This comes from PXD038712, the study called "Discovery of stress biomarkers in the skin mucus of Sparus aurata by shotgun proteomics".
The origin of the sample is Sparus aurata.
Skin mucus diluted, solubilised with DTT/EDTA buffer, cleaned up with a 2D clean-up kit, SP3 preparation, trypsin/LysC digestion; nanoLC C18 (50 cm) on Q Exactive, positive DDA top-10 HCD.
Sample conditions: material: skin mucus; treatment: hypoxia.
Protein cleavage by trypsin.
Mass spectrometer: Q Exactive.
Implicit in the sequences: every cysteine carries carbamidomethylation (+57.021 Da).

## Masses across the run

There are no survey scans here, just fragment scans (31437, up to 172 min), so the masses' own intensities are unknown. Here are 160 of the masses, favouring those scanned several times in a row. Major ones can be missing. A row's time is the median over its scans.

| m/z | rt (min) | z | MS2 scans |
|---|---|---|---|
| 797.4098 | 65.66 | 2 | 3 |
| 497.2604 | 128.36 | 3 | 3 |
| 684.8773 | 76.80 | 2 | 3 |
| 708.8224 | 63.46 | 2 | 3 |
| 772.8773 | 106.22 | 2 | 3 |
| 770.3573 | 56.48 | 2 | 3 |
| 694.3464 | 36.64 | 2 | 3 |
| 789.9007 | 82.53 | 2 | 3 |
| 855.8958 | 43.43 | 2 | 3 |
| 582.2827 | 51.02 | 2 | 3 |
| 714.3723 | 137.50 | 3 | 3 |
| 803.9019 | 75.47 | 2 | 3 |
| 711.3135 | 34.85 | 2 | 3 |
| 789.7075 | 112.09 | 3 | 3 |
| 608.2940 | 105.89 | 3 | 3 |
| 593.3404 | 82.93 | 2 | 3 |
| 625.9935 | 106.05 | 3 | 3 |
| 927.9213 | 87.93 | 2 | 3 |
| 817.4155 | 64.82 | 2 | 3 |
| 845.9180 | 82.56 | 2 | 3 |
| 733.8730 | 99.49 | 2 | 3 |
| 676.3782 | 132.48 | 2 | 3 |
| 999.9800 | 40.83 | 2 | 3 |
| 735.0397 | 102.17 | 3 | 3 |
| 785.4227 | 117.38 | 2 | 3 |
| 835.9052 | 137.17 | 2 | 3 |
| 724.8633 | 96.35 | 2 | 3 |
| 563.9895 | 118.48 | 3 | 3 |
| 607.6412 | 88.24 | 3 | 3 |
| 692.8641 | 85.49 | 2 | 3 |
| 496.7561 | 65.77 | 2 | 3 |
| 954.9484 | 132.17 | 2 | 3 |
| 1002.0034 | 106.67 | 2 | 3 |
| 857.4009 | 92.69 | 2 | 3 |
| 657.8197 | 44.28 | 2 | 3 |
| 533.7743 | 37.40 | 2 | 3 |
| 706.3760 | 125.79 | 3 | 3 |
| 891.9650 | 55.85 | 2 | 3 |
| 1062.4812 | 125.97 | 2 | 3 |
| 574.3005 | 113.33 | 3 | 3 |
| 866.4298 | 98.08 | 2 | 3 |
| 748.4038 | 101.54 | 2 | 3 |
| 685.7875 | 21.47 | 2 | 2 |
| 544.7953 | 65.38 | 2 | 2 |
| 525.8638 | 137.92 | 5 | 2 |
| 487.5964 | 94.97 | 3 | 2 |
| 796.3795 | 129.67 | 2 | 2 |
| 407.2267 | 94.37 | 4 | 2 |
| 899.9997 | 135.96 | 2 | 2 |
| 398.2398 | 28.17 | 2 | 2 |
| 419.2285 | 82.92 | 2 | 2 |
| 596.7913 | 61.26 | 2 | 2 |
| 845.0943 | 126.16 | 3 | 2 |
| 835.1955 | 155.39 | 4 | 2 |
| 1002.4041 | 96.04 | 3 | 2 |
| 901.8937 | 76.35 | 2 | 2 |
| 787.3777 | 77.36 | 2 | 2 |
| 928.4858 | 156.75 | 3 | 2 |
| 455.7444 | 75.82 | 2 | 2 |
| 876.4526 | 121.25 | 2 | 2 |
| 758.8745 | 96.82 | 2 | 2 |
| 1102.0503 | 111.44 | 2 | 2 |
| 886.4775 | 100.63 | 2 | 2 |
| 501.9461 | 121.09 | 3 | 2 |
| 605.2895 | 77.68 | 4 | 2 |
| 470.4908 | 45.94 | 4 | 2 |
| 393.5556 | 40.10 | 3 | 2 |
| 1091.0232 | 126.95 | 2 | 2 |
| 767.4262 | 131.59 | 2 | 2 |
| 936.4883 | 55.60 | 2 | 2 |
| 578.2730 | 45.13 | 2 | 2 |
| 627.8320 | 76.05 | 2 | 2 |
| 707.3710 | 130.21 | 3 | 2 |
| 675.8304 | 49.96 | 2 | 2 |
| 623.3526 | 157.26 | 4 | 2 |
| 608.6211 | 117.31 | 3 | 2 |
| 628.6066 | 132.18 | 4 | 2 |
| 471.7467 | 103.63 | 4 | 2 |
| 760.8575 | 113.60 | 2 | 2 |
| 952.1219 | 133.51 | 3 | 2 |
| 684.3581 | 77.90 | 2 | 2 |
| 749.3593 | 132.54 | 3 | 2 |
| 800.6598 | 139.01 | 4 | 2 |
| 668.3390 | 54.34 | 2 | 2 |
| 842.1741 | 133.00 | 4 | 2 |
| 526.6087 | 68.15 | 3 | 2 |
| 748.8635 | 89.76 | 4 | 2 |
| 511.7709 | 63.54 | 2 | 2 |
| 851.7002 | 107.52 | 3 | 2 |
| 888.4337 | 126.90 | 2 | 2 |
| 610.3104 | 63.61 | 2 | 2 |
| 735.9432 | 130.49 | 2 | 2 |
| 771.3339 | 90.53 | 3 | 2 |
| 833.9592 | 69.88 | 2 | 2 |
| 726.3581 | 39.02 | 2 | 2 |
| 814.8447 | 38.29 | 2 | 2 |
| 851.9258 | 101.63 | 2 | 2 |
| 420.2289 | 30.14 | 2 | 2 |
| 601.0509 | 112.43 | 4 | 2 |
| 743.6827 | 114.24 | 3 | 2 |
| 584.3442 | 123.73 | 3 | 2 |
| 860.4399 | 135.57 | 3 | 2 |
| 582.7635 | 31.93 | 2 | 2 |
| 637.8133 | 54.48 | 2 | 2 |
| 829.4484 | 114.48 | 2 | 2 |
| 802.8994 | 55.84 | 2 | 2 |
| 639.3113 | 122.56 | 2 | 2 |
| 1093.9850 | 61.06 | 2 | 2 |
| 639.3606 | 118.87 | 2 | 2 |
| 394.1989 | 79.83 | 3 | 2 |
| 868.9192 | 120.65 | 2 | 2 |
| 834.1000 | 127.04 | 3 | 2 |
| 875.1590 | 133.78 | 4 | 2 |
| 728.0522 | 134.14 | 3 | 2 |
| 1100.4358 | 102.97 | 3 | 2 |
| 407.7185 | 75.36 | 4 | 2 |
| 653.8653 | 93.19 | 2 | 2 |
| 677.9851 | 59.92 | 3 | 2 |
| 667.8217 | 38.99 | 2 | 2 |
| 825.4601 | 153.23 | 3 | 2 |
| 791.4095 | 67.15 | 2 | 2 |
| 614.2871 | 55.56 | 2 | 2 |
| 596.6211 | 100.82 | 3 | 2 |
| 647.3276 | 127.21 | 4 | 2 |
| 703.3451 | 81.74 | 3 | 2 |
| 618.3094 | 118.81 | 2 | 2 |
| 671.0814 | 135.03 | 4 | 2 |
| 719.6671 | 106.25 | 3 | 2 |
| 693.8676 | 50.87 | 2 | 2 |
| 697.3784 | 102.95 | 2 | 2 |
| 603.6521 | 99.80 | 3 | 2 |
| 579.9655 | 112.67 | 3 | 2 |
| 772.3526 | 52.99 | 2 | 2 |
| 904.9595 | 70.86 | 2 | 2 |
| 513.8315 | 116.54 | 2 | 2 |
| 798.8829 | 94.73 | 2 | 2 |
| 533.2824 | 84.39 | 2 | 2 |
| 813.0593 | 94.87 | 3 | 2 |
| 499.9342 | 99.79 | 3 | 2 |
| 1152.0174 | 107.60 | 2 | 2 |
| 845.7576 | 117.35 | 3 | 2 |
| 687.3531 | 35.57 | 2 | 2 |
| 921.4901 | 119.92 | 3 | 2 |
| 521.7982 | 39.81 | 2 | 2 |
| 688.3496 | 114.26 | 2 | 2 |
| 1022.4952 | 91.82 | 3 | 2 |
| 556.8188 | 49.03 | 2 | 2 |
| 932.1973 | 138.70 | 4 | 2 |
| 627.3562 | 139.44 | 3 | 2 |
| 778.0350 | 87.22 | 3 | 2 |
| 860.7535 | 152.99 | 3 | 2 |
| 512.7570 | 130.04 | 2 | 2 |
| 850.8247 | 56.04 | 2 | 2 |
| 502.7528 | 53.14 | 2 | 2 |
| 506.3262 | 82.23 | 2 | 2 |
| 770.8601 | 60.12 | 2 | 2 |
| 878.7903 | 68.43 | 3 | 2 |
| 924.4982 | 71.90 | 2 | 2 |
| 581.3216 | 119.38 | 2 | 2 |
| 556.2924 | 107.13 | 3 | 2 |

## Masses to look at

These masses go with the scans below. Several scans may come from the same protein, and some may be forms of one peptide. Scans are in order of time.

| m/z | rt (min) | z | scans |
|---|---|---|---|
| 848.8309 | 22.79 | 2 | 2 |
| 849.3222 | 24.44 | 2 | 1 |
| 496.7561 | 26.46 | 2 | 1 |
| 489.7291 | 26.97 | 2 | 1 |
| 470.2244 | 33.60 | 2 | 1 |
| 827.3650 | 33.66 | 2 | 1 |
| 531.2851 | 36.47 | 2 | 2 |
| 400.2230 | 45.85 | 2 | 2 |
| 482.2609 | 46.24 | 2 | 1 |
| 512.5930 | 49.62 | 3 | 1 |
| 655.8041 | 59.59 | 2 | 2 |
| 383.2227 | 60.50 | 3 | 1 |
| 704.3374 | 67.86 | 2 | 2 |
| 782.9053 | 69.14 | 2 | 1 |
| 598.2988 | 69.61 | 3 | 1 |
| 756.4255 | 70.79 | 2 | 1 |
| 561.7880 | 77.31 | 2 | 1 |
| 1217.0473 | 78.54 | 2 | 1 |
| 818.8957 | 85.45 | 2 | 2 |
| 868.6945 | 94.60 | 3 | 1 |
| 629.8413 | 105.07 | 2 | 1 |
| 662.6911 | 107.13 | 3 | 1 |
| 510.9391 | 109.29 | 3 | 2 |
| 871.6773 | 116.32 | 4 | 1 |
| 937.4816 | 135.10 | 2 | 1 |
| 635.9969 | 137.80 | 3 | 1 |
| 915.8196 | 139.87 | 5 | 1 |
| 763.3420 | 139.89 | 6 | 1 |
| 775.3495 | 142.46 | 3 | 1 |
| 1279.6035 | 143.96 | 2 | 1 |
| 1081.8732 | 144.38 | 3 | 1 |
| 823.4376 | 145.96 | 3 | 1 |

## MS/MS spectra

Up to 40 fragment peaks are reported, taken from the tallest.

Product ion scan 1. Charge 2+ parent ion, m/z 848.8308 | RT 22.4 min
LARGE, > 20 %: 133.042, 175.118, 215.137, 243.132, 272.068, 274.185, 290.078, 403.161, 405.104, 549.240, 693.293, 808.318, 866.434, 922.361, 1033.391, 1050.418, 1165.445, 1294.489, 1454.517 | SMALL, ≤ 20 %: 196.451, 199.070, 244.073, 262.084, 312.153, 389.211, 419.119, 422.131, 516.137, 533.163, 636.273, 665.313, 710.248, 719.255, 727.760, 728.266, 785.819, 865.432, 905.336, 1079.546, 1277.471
First choice: IECEDQNDGSCDVR
Certainty: confident, 99%
Protein: Filamin B (FLNB, A0A671XMJ7)
Assigned peaks:
133.042: immonium C(cam)
175.118: y1
215.137: a2
243.132: b2
262.084: EC-CO internal
272.068: EC-H2O internal
274.185: y2
290.078: EC internal
389.211: y3
403.161: b3
405.104: CED internal
419.119: ECE internal
533.163: CEDQ internal
549.240: y4
636.273: y5
693.293: y6
719.255: y12-NH3 2+
727.760: y12 2+
728.266: y12 2+ isotope
808.318: y7
905.336: y8-NH3
922.361: y8
1033.391: y9-NH3
1050.418: y9
1165.445: y10
1277.471: y11-NH3
1294.489: y11
1454.517: y12

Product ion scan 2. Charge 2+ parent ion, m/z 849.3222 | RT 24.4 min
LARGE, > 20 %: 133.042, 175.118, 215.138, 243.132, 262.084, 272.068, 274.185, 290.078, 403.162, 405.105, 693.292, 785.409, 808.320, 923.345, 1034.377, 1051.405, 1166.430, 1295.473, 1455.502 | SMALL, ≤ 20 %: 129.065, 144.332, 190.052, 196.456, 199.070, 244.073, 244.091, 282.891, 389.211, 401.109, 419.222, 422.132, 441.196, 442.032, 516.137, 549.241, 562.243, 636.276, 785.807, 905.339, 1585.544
Against scan 1, this peptide measures about 0.98 Da heavier. Recurring here: that scan's b3, y1, y2, y3, y4, y5, y6 and y7. Shifted by that mass: that scan's y8 to 923.345, y9 to 1051.405, y10 to 1166.430, y11 to 1295.473, y12 to 1455.502.
First choice: IECEDQN(deam)DGSCDVR
Certainty: confident, 99%
Protein: Filamin B (FLNB, A0A671XMJ7)
Assigned peaks:
133.042: immonium C(cam)
175.118: y1
215.138: a2
243.132: b2
244.091: DQ internal
262.084: EC-CO internal
272.068: EC-H2O internal
274.185: y2
290.078: EC internal
389.211: y3
403.162: b3
405.105: CED internal
549.241: y4
636.276: y5
693.292: y6
808.320: y7
905.339: y8-H2O
923.345: y8
1034.377: y9-NH3
1051.405: y9
1166.430: y10
1295.473: y11
1455.502: y12

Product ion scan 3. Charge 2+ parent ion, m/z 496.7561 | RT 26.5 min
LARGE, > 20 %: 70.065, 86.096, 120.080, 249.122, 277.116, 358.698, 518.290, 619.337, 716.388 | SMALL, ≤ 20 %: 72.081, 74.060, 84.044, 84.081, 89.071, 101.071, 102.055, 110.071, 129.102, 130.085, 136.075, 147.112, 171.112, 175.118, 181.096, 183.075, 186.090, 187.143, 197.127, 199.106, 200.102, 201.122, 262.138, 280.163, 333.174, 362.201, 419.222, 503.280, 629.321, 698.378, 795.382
First choice: FEPTVGSQK
Certainty: confident, 99%
Protein: Epithelial cell adhesion molecule (EPCAM, A0A671V6T6)
Assigned peaks:
70.065: immonium P
72.081: immonium V
74.060: immonium T
84.044: immonium E-H2O
84.081: immonium K-NH3
101.071: immonium Q
102.055: immonium E
120.080: immonium F
129.102: y1-H2O
130.085: y1-NH3
147.112: y1
171.112: PT-CO internal
181.096: PT-H2O internal
199.106: PT internal
201.122: TV internal
249.122: a2
277.116: b2
358.698: y7 2+
362.201: y3
419.222: y4
518.290: y5
619.337: y6
698.378: y7-H2O
716.388: y7

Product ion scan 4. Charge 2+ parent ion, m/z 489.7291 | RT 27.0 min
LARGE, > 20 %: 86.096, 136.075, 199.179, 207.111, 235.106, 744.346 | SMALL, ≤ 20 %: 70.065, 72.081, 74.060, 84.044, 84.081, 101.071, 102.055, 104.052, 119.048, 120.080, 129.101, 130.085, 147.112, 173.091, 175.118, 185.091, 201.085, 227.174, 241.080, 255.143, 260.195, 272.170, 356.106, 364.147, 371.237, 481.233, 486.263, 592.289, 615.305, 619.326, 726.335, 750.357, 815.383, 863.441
First choice: YAEEDVPR
Certainty: confident, 99%
Protein: Filamin B (FLNB, A0A671XMJ7)
Assigned peaks:
70.065: immonium P
72.081: immonium V
84.044: immonium E-H2O
102.055: immonium E
136.075: immonium Y
173.091: AE-CO internal
175.118: y1
201.085: AE internal
207.111: a2
235.106: b2
255.143: y2-NH3
272.170: y2
364.147: b3
371.237: y3
486.263: y4
615.305: y5
726.335: y6-H2O
744.346: y6
815.383: y7

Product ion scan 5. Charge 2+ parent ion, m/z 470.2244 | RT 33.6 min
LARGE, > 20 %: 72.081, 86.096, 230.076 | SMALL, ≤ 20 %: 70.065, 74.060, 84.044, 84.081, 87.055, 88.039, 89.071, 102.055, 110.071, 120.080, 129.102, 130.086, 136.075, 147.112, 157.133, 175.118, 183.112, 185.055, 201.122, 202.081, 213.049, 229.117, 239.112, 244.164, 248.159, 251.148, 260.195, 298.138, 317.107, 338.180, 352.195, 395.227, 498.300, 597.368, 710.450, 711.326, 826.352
First choice: LDSNDFTK
Certainty: confident, 99%
Protein: Hydroxysteroid dehydrogenase-like protein 2 (HSDL2, A0A671W370)
Assigned peaks:
74.060: immonium T
84.081: immonium K-NH3
86.096: immonium L/I
87.055: immonium N
88.039: immonium D
120.080: immonium F
129.102: y1-H2O
130.086: y1-NH3
147.112: y1
201.122: a2
202.081: SN internal
229.117: b2
230.076: ND internal
248.159: y2
298.138: b3-H2O
317.107: DSN internal
395.227: y3
711.326: y6
826.352: y7

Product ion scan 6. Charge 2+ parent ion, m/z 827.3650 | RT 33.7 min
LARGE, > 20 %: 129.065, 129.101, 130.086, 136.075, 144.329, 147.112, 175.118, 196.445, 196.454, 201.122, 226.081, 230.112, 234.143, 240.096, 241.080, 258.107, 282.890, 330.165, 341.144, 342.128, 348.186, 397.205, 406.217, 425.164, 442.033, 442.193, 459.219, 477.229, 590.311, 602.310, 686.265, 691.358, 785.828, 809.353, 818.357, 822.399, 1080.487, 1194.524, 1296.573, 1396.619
First choice: QETTNEEMTIENSK
Certainty: confident, 99%
Protein: Centromere/kinetochore protein zw10 homolog (ZW10, A0A671YAR2)
Assigned peaks:
129.101: y1-H2O
130.086: y1-NH3
147.112: y1
230.112: a2
234.143: y2
240.096: b2-H2O
241.080: b2-NH3
258.107: b2
341.144: b3-H2O
342.128: b3-NH3
348.186: y3
442.193: b4-H2O
459.219: y4-H2O
477.229: y4
590.311: y5
686.265: b6-NH3
691.358: y6
818.357: precursor-H2O 2+
822.399: y7
1080.487: y9
1194.524: y10
1396.619: y12

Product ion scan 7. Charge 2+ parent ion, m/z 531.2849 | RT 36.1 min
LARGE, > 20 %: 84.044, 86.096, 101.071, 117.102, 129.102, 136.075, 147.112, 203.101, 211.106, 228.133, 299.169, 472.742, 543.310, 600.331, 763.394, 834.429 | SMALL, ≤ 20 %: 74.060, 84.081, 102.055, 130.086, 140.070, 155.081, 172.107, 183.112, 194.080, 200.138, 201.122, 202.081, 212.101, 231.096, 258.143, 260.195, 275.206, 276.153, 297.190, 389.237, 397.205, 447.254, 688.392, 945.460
First choice: VQAYGPGLEK
Certainty: confident, 99%
Protein: Filamin B (FLNB, A0A671XMJ7)
Assigned peaks:
84.044: immonium E-H2O
84.081: immonium K-NH3
86.096: immonium L/I
101.071: immonium Q
102.055: immonium E
129.102: y1-H2O
130.086: y1-NH3
136.075: immonium Y
147.112: y1
155.081: GP internal
200.138: a2
211.106: b2-NH3
212.101: GPG internal
228.133: b2
258.143: y2-H2O
276.153: y2
299.169: b3
389.237: y3
397.205: PGLE internal
472.742: y9-H2O 2+
543.310: y5
600.331: y6
763.394: y7
834.429: y8
945.460: y9-NH3

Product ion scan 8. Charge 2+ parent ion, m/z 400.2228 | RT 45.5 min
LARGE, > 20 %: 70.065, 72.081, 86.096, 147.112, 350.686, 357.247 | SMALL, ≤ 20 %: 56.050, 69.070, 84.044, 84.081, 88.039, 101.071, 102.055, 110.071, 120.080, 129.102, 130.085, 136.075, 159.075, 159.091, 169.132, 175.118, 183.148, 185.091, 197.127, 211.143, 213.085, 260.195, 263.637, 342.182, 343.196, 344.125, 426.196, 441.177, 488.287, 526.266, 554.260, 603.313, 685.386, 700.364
First choice: VPDMPIK
Certainty: confident, 99%
Protein: Filamin B (FLNB, A0A671XMJ7)
Assigned peaks:
70.065: immonium P
72.081: immonium V
84.081: immonium K-NH3
86.096: immonium L/I
88.039: immonium D
129.102: y1-H2O
130.085: y1-NH3
147.112: y1
169.132: a2
183.148: PI-CO internal
185.091: PD-CO internal
197.127: b2
211.143: PI internal
213.085: PD internal
260.195: y2
342.182: MPI internal
344.125: PDM internal
350.686: y6 2+
357.247: y3
441.177: PDMP internal
488.287: y4
554.260: PDMPI internal
603.313: y5
700.364: y6

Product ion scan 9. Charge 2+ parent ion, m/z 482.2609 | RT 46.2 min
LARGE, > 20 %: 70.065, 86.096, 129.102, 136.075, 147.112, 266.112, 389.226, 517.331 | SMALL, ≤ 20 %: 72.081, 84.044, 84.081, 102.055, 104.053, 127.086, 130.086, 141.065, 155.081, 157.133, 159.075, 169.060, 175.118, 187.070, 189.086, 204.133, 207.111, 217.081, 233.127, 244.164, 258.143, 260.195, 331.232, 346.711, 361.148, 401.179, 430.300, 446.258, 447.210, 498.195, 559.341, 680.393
First choice: EGPYSVAIK
Certainty: confident, 99%
Protein: Filamin B (FLNB, A0A671XMJ7)
Assigned peaks:
70.065: immonium P
72.081: immonium V
84.044: immonium E-H2O
84.081: immonium K-NH3
86.096: immonium L/I
102.055: a1
127.086: GP-CO internal
129.102: y1-H2O
130.086: y1-NH3
136.075: immonium Y
147.112: y1
155.081: GP internal
159.075: a2
169.060: b2-H2O
187.070: b2
258.143: SVA internal
260.195: y2
266.112: b3-H2O
331.232: y3
389.226: y7 2+
430.300: y4
517.331: y5
680.393: y6

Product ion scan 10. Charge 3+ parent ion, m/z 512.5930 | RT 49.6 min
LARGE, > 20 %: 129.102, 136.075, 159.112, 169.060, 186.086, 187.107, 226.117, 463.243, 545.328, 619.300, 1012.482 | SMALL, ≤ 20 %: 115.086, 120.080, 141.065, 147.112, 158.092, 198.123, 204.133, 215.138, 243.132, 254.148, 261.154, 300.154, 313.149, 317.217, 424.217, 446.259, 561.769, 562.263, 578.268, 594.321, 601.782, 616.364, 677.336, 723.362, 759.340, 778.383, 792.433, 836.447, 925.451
First choice: ANIPQSFTVDCRK
Certainty: confident, 99%
Protein: Filamin B (FLNB, A0A671XMJ7)
Assigned peaks:
120.080: immonium F
129.102: y1-H2O
147.112: y1
158.092: a2
169.060: b2-NH3
186.086: b2
198.123: PQ-CO internal
226.117: PQ internal
313.149: PQS internal
463.243: y3
561.769: y9-H2O 2+
562.263: y9-NH3 2+
578.268: y4
619.300: y10 2+
677.336: y5
778.383: y6
925.451: y7
1012.482: y8

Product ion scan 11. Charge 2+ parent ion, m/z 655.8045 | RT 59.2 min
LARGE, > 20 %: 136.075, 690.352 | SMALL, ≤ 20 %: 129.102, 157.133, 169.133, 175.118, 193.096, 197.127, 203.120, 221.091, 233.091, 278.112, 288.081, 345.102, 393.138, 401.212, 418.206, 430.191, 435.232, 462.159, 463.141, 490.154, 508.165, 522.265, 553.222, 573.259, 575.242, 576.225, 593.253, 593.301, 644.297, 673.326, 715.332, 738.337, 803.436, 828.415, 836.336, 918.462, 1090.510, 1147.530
First choice: YGGDDIPASPYR
Certainty: confident, 99%
Protein: Filamin B (FLNB, A0A671XMJ7)
Assigned peaks:
136.075: immonium Y
175.118: y1
193.096: a2
221.091: b2
278.112: b3
288.081: GDD internal
345.102: GGDD internal
393.138: b4
418.206: y3-NH3
435.232: y3
490.154: b5-H2O
508.165: b5
522.265: y4
593.301: y5
673.326: y6-NH3
690.352: y6
803.436: y7
918.462: y8
1090.510: y10
1147.530: y11

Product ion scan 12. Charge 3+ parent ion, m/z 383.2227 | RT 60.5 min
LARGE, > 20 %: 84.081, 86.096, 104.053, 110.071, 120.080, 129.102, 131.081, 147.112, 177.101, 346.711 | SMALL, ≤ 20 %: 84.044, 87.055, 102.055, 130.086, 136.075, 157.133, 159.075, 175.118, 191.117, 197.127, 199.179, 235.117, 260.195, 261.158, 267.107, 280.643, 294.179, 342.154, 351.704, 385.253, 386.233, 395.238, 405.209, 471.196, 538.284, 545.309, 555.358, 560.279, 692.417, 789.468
First choice: SALSPHGLPLR
Certainty: confident, 99%
Protein: Metastasis associated 1 (MTA1, A0A671Z0G3)
Assigned peaks:
86.096: immonium L/I
110.071: immonium H
131.081: a2
159.075: b2
175.118: y1
235.117: PH internal
346.711: y6 2+
385.253: y3
395.238: y7 2+
555.358: y5
692.417: y6
789.468: y7

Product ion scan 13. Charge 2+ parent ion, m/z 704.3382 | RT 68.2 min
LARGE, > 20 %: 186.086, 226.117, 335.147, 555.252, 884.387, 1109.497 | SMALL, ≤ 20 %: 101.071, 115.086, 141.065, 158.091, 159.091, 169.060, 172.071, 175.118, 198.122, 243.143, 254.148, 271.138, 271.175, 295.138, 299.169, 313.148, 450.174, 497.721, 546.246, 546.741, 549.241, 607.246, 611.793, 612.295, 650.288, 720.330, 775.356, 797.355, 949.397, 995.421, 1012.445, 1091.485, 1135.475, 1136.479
Relative to scan 10, the neutral mass is about 128.10 Da lighter. The peaks in common include that scan's b2. Shifted by that mass: that scan's y3 to 335.147 (y2 here), y4 to 450.174 (y3 here), y5 to 549.241 (y4 here), y6 to 650.288 (y5 here), y7 to 797.355 (y6 here).
First choice: ANIPQSFTVDCR
Certainty: confident, 99%
Protein: Filamin B (FLNB, A0A671XMJ7)
Assigned peaks:
101.071: immonium Q
158.091: a2
169.060: b2-NH3
175.118: y1
186.086: b2
198.122: PQ-CO internal
226.117: PQ internal
271.175: a3
295.138: PQS-H2O internal
299.169: b3
313.148: PQS internal
335.147: y2
450.174: y3
497.721: y8-H2O 2+
546.246: y9-H2O 2+
546.741: y9-NH3 2+
549.241: y4
555.252: y9 2+
611.793: y10 2+
612.295: y10 2+ isotope
650.288: y5
797.355: y6
884.387: y7
995.421: y8-NH3
1012.445: y8
1091.485: y9-H2O
1109.497: y9

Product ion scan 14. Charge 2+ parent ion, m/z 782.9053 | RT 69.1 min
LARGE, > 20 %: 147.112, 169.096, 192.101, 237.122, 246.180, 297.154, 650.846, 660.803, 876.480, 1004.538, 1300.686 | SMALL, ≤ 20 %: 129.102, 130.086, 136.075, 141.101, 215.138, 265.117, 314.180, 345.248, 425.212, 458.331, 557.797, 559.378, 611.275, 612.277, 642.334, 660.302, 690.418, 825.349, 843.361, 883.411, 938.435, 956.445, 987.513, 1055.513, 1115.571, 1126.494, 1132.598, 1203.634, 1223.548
First choice: YTPAQQGEMTIVVK
Certainty: confident, 99%
Protein: Filamin B (FLNB, A0A671XMJ7)
Assigned peaks:
129.102: y1-H2O
130.086: y1-NH3
136.075: immonium Y
141.101: PA-CO internal
147.112: y1
169.096: PA internal
215.138: TI internal
237.122: a2
246.180: y2
265.117: b2
297.154: PAQ internal
345.248: y3
425.212: PAQQ internal
458.331: y4
557.797: y10-H2O 2+
559.378: y5
611.275: PAQQGE internal
642.334: y12-NH3 2+
650.846: y12 2+
690.418: y6
876.480: y8
987.513: y9-NH3
1004.538: y9
1115.571: y10-NH3
1132.598: y10
1203.634: y11
1300.686: y12

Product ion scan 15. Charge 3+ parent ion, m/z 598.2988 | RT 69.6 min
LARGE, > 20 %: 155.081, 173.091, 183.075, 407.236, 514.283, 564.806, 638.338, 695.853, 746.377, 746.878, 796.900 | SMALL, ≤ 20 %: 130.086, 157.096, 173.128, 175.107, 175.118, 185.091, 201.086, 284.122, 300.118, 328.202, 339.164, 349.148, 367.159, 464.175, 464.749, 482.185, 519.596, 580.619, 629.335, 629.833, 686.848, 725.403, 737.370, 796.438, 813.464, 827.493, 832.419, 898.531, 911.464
First choice: EATTDFTVDASPLNRR
Certainty: confident, 99%
Protein: Filamin B (FLNB, A0A671XMJ7)
Assigned peaks:
157.096: SP-CO internal
173.091: a2
175.118: y1
183.075: b2-H2O
185.091: SP internal
201.086: b2
284.122: b3-H2O
328.202: y5 2+
407.236: y7 2+
464.749: y8 2+
514.283: y9 2+
564.806: y10 2+
629.335: y11-H2O 2+
629.833: y11-NH3 2+
638.338: y11 2+
686.848: y12-H2O 2+
695.853: y12 2+
725.403: y6-NH3
737.370: y13-H2O 2+
746.377: y13 2+
746.878: y13 2+ isotope
796.438: y7-NH3
796.900: y14 2+
813.464: y7
832.419: y15 2+
911.464: y8-NH3

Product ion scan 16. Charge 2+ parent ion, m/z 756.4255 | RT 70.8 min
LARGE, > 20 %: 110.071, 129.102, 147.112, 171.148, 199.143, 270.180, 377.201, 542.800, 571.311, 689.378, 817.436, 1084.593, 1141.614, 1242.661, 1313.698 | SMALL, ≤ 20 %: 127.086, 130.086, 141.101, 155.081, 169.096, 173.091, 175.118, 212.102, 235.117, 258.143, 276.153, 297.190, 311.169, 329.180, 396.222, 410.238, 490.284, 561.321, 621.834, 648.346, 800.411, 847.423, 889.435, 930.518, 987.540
First choice: VVATGPGLQQALTEK
Certainty: confident, 99%
Protein: Filamin B (FLNB, A0A671XMJ7)
Assigned peaks:
127.086: GP-CO internal
129.102: y1-H2O
130.086: y1-NH3
147.112: y1
155.081: GP internal
171.148: a2
173.091: AT internal
199.143: b2
212.102: GPG internal
258.143: y2-H2O
270.180: b3
276.153: y2
329.180: VATG internal
377.201: y3
396.222: PGLQ internal
410.238: b5-H2O
490.284: y4
542.800: y10 2+
561.321: y5
571.311: y11 2+
621.834: y12 2+
648.346: y13-H2O 2+
689.378: y6
800.411: y7-NH3
817.436: y7
930.518: y8
987.540: y9
1084.593: y10
1141.614: y11
1242.661: y12
1313.698: y13

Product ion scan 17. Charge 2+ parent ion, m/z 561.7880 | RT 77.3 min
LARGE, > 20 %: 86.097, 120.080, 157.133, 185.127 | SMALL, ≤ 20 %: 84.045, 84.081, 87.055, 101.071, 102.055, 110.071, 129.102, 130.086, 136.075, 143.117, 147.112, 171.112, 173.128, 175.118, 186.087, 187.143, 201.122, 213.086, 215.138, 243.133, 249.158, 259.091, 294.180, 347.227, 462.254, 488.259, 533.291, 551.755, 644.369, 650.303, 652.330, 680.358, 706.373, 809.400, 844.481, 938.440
First choice: ALEEFADSIK
Certainty: confident, 99%
Protein: Exocyst complex component 7 (EXOC7, A0A671XPM6)
Assigned peaks:
84.045: immonium E-H2O
84.081: immonium K-NH3
86.097: immonium L/I
102.055: immonium E
120.080: immonium F
129.102: y1-H2O
130.086: y1-NH3
147.112: y1
157.133: a2
173.128: SI-CO internal
185.127: b2
201.122: SI internal
215.138: LE-CO internal
243.133: LE internal
259.091: EE internal
347.227: y3
462.254: y4
533.291: y5
680.358: y6
809.400: y7
938.440: y8

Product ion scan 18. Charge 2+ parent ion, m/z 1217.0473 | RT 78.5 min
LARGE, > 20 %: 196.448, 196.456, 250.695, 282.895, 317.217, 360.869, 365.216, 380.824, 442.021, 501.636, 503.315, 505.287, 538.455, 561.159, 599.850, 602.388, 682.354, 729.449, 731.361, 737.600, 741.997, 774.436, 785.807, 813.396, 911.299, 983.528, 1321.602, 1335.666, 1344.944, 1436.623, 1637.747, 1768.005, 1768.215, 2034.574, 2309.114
First choice: ANEPTHFTVDCSGAGDGDVSVGIK
Certainty: fairly confident, 90%
Protein: Filamin B (FLNB, A0A671XMJ7)
Assigned peaks:
317.217: y3
503.315: y5
602.388: y6
774.436: y8
1321.602: y14
1436.623: y15

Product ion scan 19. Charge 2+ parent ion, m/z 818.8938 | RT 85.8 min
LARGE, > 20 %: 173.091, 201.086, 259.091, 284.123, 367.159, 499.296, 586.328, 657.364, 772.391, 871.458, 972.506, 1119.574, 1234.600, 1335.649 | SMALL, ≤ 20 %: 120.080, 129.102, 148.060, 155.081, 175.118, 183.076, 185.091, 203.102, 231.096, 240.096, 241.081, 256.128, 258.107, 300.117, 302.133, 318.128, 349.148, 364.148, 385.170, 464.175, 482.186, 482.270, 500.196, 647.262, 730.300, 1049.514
Relative to scan 15, this peptide measures about 156.10 Da lighter. The peaks in common include scan 15's b2 and y1. Shifted by that mass: scan 15's y7 to 657.364 (y6 here).
First choice: EATTDFTVDASPLNR
Certainty: confident, 99%
Protein: Filamin B (FLNB, A0A671XMJ7)
Assigned peaks:
120.080: immonium F
173.091: a2
175.118: y1
183.076: b2-H2O
185.091: SP internal
201.086: b2
203.102: TT internal
256.128: ASP internal
284.123: b3-H2O
300.117: TTD-H2O internal
302.133: b3
318.128: TTD internal
364.148: TDF internal
385.170: b4-H2O
482.270: y4-NH3
499.296: y4
500.196: b5-H2O
586.328: y5
647.262: b6-H2O
657.364: y6
772.391: y7
871.458: y8
972.506: y9
1119.574: y10
1234.600: y11
1335.649: y12

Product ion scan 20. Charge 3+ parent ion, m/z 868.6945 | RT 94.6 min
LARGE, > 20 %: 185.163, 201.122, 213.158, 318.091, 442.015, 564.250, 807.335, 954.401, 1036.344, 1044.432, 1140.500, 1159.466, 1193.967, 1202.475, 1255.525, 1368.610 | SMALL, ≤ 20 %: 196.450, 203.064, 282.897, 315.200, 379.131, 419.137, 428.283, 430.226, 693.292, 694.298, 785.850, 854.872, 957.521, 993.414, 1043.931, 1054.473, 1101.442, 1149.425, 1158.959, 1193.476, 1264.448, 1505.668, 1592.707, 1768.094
First choice: SISDDTYDDSHLDSVFNEQTCR
Certainty: confident, 99%
Protein: Uncharacterized protein (A0A671Y567)
Assigned peaks:
201.122: b2
203.064: SD internal
318.091: SDD internal
419.137: SDDT internal
564.250: y4
693.292: y5
807.335: y6
954.401: y7
993.414: y16 2+
1043.931: y17 2+
1044.432: y17 2+ isotope
1101.442: y18 2+
1140.500: y9
1158.959: y19 2+
1159.466: y19 2+ isotope
1193.476: y20-H2O 2+
1193.967: y20-NH3 2+
1202.475: y20 2+
1255.525: y10
1368.610: y11
1505.668: y12
1592.707: y13

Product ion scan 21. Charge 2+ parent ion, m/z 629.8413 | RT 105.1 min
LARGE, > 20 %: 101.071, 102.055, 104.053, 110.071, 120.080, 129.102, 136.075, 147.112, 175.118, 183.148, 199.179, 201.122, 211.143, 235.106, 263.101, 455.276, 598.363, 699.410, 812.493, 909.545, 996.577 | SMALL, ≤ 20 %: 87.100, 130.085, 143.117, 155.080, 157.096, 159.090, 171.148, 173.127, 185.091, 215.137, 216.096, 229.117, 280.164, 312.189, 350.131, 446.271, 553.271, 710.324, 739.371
First choice: DFSPLTPNIVR
Certainty: confident, 99%
Protein: Protein VAC14 homolog (VAC14, A0A671XQQ6)
Assigned peaks:
120.080: immonium F
157.096: SP-CO internal
175.118: y1
183.148: PL-CO internal
185.091: SP internal
211.143: PL internal
215.137: LT internal
235.106: a2
263.101: b2
312.189: PLT internal
350.131: b3
446.271: y8-H2O 2+
455.276: y8 2+
598.363: y5
699.410: y6
812.493: y7
909.545: y8
996.577: y9

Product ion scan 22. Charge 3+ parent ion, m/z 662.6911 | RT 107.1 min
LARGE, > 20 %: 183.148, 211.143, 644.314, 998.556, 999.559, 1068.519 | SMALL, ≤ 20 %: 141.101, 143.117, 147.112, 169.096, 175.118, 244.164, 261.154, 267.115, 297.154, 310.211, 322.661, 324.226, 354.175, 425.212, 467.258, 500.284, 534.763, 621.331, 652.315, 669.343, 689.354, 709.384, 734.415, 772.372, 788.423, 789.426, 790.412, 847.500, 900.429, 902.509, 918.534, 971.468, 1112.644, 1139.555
First choice: PAGQLPGLLAPAQQPSGPMR
Certainty: confident, 98%
Protein: RNA helicase (ddx61, A0A671WIK5)
Assigned peaks:
141.101: a2
169.096: b2
175.118: y1
297.154: PAQ internal
322.661: y6 2+
354.175: b4
425.212: PAQQ internal
467.258: b5
534.763: y10 2+
621.331: b7
644.314: y6
734.415: b8
772.372: y7
847.500: b9
900.429: y8
918.534: b10
971.468: y9
998.556: b11-NH3
1068.519: y10
1139.555: y11

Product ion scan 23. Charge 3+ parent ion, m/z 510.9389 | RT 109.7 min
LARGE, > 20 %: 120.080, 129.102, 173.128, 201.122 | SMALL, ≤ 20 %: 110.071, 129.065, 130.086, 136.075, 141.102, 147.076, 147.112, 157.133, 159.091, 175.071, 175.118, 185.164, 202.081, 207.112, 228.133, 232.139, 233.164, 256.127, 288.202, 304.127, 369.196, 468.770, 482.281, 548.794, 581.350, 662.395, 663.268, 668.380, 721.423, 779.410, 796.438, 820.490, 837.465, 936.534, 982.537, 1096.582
First choice: SSFINSVQSVLHGR
Certainty: confident, 99%
Protein: Interferon-induced protein 44-like (LOC115574114, A0A671TXC7)
Assigned peaks:
110.071: immonium H
120.080: immonium F
147.076: a2
175.071: b2
175.118: y1
202.081: NS internal
228.133: IN internal
232.139: y2
304.127: b3-H2O
369.196: y3
482.281: y4
548.794: y10 2+
581.350: y5
668.380: y6
779.410: y7-NH3
796.438: y7
982.537: y9
1096.582: y10

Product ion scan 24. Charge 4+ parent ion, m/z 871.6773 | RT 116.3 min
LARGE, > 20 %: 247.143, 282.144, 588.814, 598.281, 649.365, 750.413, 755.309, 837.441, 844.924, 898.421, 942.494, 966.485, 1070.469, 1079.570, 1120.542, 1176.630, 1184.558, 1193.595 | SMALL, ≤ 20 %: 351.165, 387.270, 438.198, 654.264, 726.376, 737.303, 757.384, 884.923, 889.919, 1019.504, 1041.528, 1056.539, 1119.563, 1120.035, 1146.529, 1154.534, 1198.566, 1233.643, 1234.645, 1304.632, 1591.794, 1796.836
First choice: MEQHGATPAFKPPSSSAAPPSSSGPIESTFDVIR
Certainty: fairly confident, 90%
Protein: Hydroxysteroid dehydrogenase-like protein 2 (HSDL2, A0A671W370)
Assigned peaks:
282.144: PPS internal
387.270: y3
588.814: y10 2+
649.365: y5
654.264: b6
737.303: b7-H2O
750.413: y6
755.309: b7
837.441: y7
844.924: y16 2+
898.421: b18 2+
966.485: y8
1070.469: b10
1079.570: y9
1154.534: b24 2+
1176.630: y10
1198.566: b11
1233.643: y11
1234.645: y11 isotope
1591.794: y15

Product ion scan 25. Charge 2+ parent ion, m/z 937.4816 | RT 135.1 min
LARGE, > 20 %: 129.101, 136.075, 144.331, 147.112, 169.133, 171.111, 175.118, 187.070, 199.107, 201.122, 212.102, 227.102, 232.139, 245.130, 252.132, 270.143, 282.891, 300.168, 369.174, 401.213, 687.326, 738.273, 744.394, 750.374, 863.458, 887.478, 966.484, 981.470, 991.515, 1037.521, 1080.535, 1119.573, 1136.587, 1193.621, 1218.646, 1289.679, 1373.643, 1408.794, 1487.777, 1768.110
First choice: EGLSPTAVQQLEFLEGR
Certainty: fairly confident, 90%
Protein: Coiled-coil and C2 domain-containing protein 1B (CC2D1B, A0A671VJC8)
Assigned peaks:
175.118: y1
187.070: b2
232.139: y2
252.132: PTA-H2O internal
270.143: PTA internal
369.174: b4-H2O
744.394: y13 2+
750.374: y6
863.458: y7
991.515: y8
1119.573: y9
1218.646: y10
1289.679: y11
1487.777: y13

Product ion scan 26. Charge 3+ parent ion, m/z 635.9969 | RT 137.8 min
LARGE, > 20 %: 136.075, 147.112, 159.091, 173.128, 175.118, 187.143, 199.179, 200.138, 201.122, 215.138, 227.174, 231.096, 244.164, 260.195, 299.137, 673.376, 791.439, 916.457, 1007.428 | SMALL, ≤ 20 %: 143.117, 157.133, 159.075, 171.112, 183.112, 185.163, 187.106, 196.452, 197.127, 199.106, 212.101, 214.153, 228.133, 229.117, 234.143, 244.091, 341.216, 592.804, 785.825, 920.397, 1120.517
First choice: RLFQQIISAVDYCHR
Certainty: fairly confident, 90%
Protein: 5'-AMP-activated protein kinase catalytic subunit alpha-1 (PRKAA1, A0A671W2A7)
Assigned peaks:
136.075: immonium Y
175.118: y1
673.376: b5
920.397: y7
1007.428: y8
1120.517: y9

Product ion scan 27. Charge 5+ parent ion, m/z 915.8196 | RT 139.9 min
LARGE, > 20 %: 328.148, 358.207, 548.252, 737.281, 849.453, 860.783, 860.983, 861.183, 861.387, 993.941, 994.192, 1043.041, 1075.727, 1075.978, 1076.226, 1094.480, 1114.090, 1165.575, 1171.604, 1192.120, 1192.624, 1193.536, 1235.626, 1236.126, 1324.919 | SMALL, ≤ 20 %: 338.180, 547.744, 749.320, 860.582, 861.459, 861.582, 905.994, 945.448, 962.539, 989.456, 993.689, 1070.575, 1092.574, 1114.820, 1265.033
First choice: YLPTEPGEYAIHVTCDEEDIEHSPFMAHIVPDNHASDPNK
Certainty: tentative, 60%
Protein: Filamin B (FLNB, A0A671XMJ7), if the peptide is right
Assigned peaks:
328.148: PTE internal
338.180: HVT internal
358.207: y3
547.744: y10 2+
860.582: y38 5+
860.783: y38 5+ isotope
860.983: y38 5+ 2nd isotope
861.183: y38 5+ 3rd isotope
945.448: y17 2+
1094.480: y10

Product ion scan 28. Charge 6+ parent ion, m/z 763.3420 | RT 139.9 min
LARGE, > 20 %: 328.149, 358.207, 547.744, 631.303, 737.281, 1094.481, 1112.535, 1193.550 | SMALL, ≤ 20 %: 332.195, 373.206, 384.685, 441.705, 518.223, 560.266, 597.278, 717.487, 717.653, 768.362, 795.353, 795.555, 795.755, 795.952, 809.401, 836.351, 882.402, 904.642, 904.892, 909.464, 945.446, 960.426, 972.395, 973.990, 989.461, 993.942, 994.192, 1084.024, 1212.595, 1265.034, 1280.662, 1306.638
First choice: YLPTEPGEYAIHVTCDEEDIEHSPFMAHIVPDNHASDPNK
Certainty: tentative, 60%
Protein: Filamin B (FLNB, A0A671XMJ7), if the peptide is right
Assigned peaks:
328.149: PTE internal
358.207: y3
384.685: y7 2+
441.705: y8 2+
518.223: PGEYA internal
547.744: y10 2+
560.266: y5
597.278: y11 2+
631.303: y6
768.362: y7
882.402: y8
945.446: y17 2+
1094.481: y10
1193.550: y11
1306.638: y12

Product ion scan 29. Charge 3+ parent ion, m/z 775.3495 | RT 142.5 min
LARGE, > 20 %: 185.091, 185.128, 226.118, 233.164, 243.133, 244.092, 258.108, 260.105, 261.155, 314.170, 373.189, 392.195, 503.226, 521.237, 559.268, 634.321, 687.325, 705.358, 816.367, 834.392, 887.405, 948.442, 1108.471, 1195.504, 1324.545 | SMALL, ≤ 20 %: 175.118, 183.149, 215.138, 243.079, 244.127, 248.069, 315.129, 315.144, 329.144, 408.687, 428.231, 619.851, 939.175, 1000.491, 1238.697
First choice: MQLWQEALESCNEALEMNK
Certainty: confident, 99%
Protein: Peptidyl-prolyl cis-trans isomerase D (PPID, A0A671VRQ6)
Assigned peaks:
185.128: AL internal
215.138: LE-CO internal
243.079: b2-NH3
243.133: LE internal
244.092: NE internal
244.127: y2-NH3
248.069: SC internal
258.108: QE internal
260.105: b2
261.155: y2
314.170: EAL internal
315.129: NEA internal
315.144: WQ internal
329.144: QEA internal
373.189: b3
392.195: y3
428.231: QLW internal
503.226: y4-H2O
521.237: y4
559.268: b4
634.321: y5
687.325: b5
705.358: y6
816.367: b6
834.392: y7
887.405: b7
948.442: y8
1000.491: b8
1108.471: y9
1195.504: y10
1324.545: y11

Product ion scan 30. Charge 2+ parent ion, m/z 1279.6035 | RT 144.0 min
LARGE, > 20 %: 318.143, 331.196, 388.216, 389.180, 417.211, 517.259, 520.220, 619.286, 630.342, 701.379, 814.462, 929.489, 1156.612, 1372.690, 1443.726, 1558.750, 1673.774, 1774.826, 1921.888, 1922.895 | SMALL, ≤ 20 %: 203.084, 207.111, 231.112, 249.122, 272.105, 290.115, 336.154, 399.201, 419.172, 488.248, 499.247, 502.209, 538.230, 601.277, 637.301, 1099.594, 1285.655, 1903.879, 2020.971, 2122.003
First choice: MASFTVFTDDASEGGLDLAIEGPSK
Certainty: confident, 99%
Protein: Filamin B (FLNB, A0A671XMJ7)
Assigned peaks:
203.084: b2
231.112: FT-H2O internal
249.122: FT internal
272.105: b3-H2O
290.115: b3
318.143: SFT-H2O internal
331.196: y3
336.154: SFT internal
388.216: y4
419.172: b4-H2O
499.247: y5-H2O
517.259: y5
520.220: b5-H2O
538.230: b5
619.286: b6-H2O
630.342: y6
637.301: b6
701.379: y7
814.462: y8
929.489: y9
1099.594: y11
1156.612: y12
1285.655: y13
1372.690: y14
1443.726: y15
1558.750: y16
1673.774: y17
1774.826: y18
1903.879: y19-H2O
1921.888: y19
1922.895: y19 isotope
2020.971: y20
2122.003: y21

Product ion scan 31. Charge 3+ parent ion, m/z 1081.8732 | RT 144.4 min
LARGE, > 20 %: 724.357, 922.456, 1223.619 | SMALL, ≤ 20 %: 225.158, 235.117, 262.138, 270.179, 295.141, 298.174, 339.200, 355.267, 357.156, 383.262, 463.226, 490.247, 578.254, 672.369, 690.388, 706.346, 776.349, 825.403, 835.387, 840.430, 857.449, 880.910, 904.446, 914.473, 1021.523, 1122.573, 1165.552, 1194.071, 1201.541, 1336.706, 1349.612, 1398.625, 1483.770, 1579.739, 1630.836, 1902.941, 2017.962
First choice: VGLLSMANAGPNTN(deam)GSQFFITTVPTPHLDDK
Certainty: fairly confident, 90%
Alternative assignments: VGLLSMANAGPN(deam)TNGSQFFITTVPTPHLDDK, doubtful, 5%
The doubt is over which residue is modified.
Protein: Peptidyl-prolyl cis-trans isomerase D (PPID, A0A671VRQ6)
Assigned peaks (first sequence):
235.117: PH internal
262.138: y2
270.179: b3
295.141: FF internal
298.174: TVP internal
355.267: a4
383.262: b4
463.226: PHLD internal
490.247: y4
578.254: PHLDD internal
672.369: b7
706.346: y6-H2O
724.357: y6
825.403: y7
840.430: b9-NH3
857.449: b9
904.446: y8-H2O
914.473: b10
922.456: y8
1021.523: y9
1122.573: y10
1165.552: y21 2+
1194.071: y22 2+
1223.619: y11
1336.706: y12
1483.770: y13
1630.836: y14
1902.941: y17
2017.962: y18

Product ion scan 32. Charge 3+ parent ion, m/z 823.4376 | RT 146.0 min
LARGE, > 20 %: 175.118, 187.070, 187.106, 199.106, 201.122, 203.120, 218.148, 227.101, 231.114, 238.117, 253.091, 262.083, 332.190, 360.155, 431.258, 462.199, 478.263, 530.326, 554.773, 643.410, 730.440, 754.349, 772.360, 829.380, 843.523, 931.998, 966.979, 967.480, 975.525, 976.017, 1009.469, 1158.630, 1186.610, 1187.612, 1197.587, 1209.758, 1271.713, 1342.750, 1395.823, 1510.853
First choice: CTVTGPGVGPTVAIGEELSLVVNAK
Certainty: confident, 99%
Protein: Filamin B (FLNB, A0A671XMJ7)
Assigned peaks:
187.070: GE internal
199.106: PT internal
201.122: y2-NH3
218.148: y2
262.083: b2
332.190: y3
431.258: y4
462.199: b4
530.326: y5
643.410: y6
730.440: y7
754.349: b8-H2O
772.360: b8
829.380: b9
843.523: y8
1009.469: b11-H2O
1158.630: y11
1197.587: b13
1271.713: y12
1342.750: y13

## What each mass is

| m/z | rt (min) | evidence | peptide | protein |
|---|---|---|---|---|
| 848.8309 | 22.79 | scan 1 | IECEDQNDGSCDVR | FLNB |
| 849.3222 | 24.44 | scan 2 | IECEDQN(deam)DGSCDVR | FLNB |
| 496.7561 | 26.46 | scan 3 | FEPTVGSQK | EPCAM |
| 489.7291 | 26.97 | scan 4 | YAEEDVPR | FLNB |
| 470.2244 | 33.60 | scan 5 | LDSNDFTK | HSDL2 |
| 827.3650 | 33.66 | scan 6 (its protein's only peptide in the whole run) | QETTNEEMTIENSK | ZW10 (rests on one peptide) |
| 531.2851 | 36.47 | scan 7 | VQAYGPGLEK | FLNB |
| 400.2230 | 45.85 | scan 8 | VPDMPIK | FLNB |
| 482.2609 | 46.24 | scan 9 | EGPYSVAIK | FLNB |
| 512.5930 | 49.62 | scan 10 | ANIPQSFTVDCRK | FLNB |
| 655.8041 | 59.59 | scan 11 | YGGDDIPASPYR | FLNB |
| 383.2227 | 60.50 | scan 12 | SALSPHGLPLR | MTA1 |
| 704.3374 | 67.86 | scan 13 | ANIPQSFTVDCR | FLNB |
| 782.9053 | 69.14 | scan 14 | YTPAQQGEMTIVVK | FLNB |
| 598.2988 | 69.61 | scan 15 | EATTDFTVDASPLNRR | FLNB |
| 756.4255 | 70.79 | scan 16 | VVATGPGLQQALTEK | FLNB |
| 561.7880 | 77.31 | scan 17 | ALEEFADSIK | EXOC7 |
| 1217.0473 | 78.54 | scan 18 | ANEPTHFTVDCSGAGDGDVSVGIK | FLNB |
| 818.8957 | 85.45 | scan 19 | EATTDFTVDASPLNR | FLNB |
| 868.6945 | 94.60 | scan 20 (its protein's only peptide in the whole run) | SISDDTYDDSHLDSVFNEQTCR | Uncharacterized protein (A0A671Y567) (rests on one peptide) |
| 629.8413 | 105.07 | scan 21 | DFSPLTPNIVR | VAC14 |
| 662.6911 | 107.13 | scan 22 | PAGQLPGLLAPAQQPSGPMR | ddx61 |
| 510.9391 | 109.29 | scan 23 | SSFINSVQSVLHGR | Interferon-induced protein 44-like (A0A671TXC7) |
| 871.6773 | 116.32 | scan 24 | MEQHGATPAFKPPSSSAAPPSSSGPIESTFDVIR | HSDL2 |
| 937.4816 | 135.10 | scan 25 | EGLSPTAVQQLEFLEGR | CC2D1B |
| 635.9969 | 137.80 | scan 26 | RLFQQIISAVDYCHR | PRKAA1 |
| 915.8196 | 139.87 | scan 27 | YLPTEPGEYAIHVTCDEEDIEHSPFMAHIVPDNHASDPNK (uncertain) | FLNB, if the peptide is right |
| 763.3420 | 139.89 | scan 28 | YLPTEPGEYAIHVTCDEEDIEHSPFMAHIVPDNHASDPNK (uncertain) | FLNB, if the peptide is right |
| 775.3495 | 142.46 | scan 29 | MQLWQEALESCNEALEMNK | PPID |
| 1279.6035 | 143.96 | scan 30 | MASFTVFTDDASEGGLDLAIEGPSK | FLNB |
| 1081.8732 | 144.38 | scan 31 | VGLLSMANAGPNTN(deam)GSQFFITTVPTPHLDDK (site uncertain) | PPID |
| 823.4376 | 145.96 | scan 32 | CTVTGPGVGPTVAIGEELSLVVNAK | FLNB |

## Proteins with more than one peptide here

- Scans 1, 2, 4, 7, 8, 9, 10, 11, 13, 14, 15, 16, 18, 19, 30 and 32: 15 peptides of Filamin B (FLNB, A0A671XMJ7). These scans cover residues 152-158, 594-607, 648-657, 759-782, 905-918, 1254-1269, 1339-1353, 1445-1457, 1496-1512, 1601-1612, 1624-1648 and 1823-1847 of its 2588 residues. Scans 27 and 28 may belong here too.
- Scans 5 and 24: 2 peptides of Hydroxysteroid dehydrogenase-like protein 2 (HSDL2, A0A671W370). These scans cover residues 306-339 and 392-399 of its 440 residues.
- Scans 29 and 31: 2 peptides of Peptidyl-prolyl cis-trans isomerase D (PPID, A0A671VRQ6). These scans cover residues 115-145 and 286-304 of its 370 residues.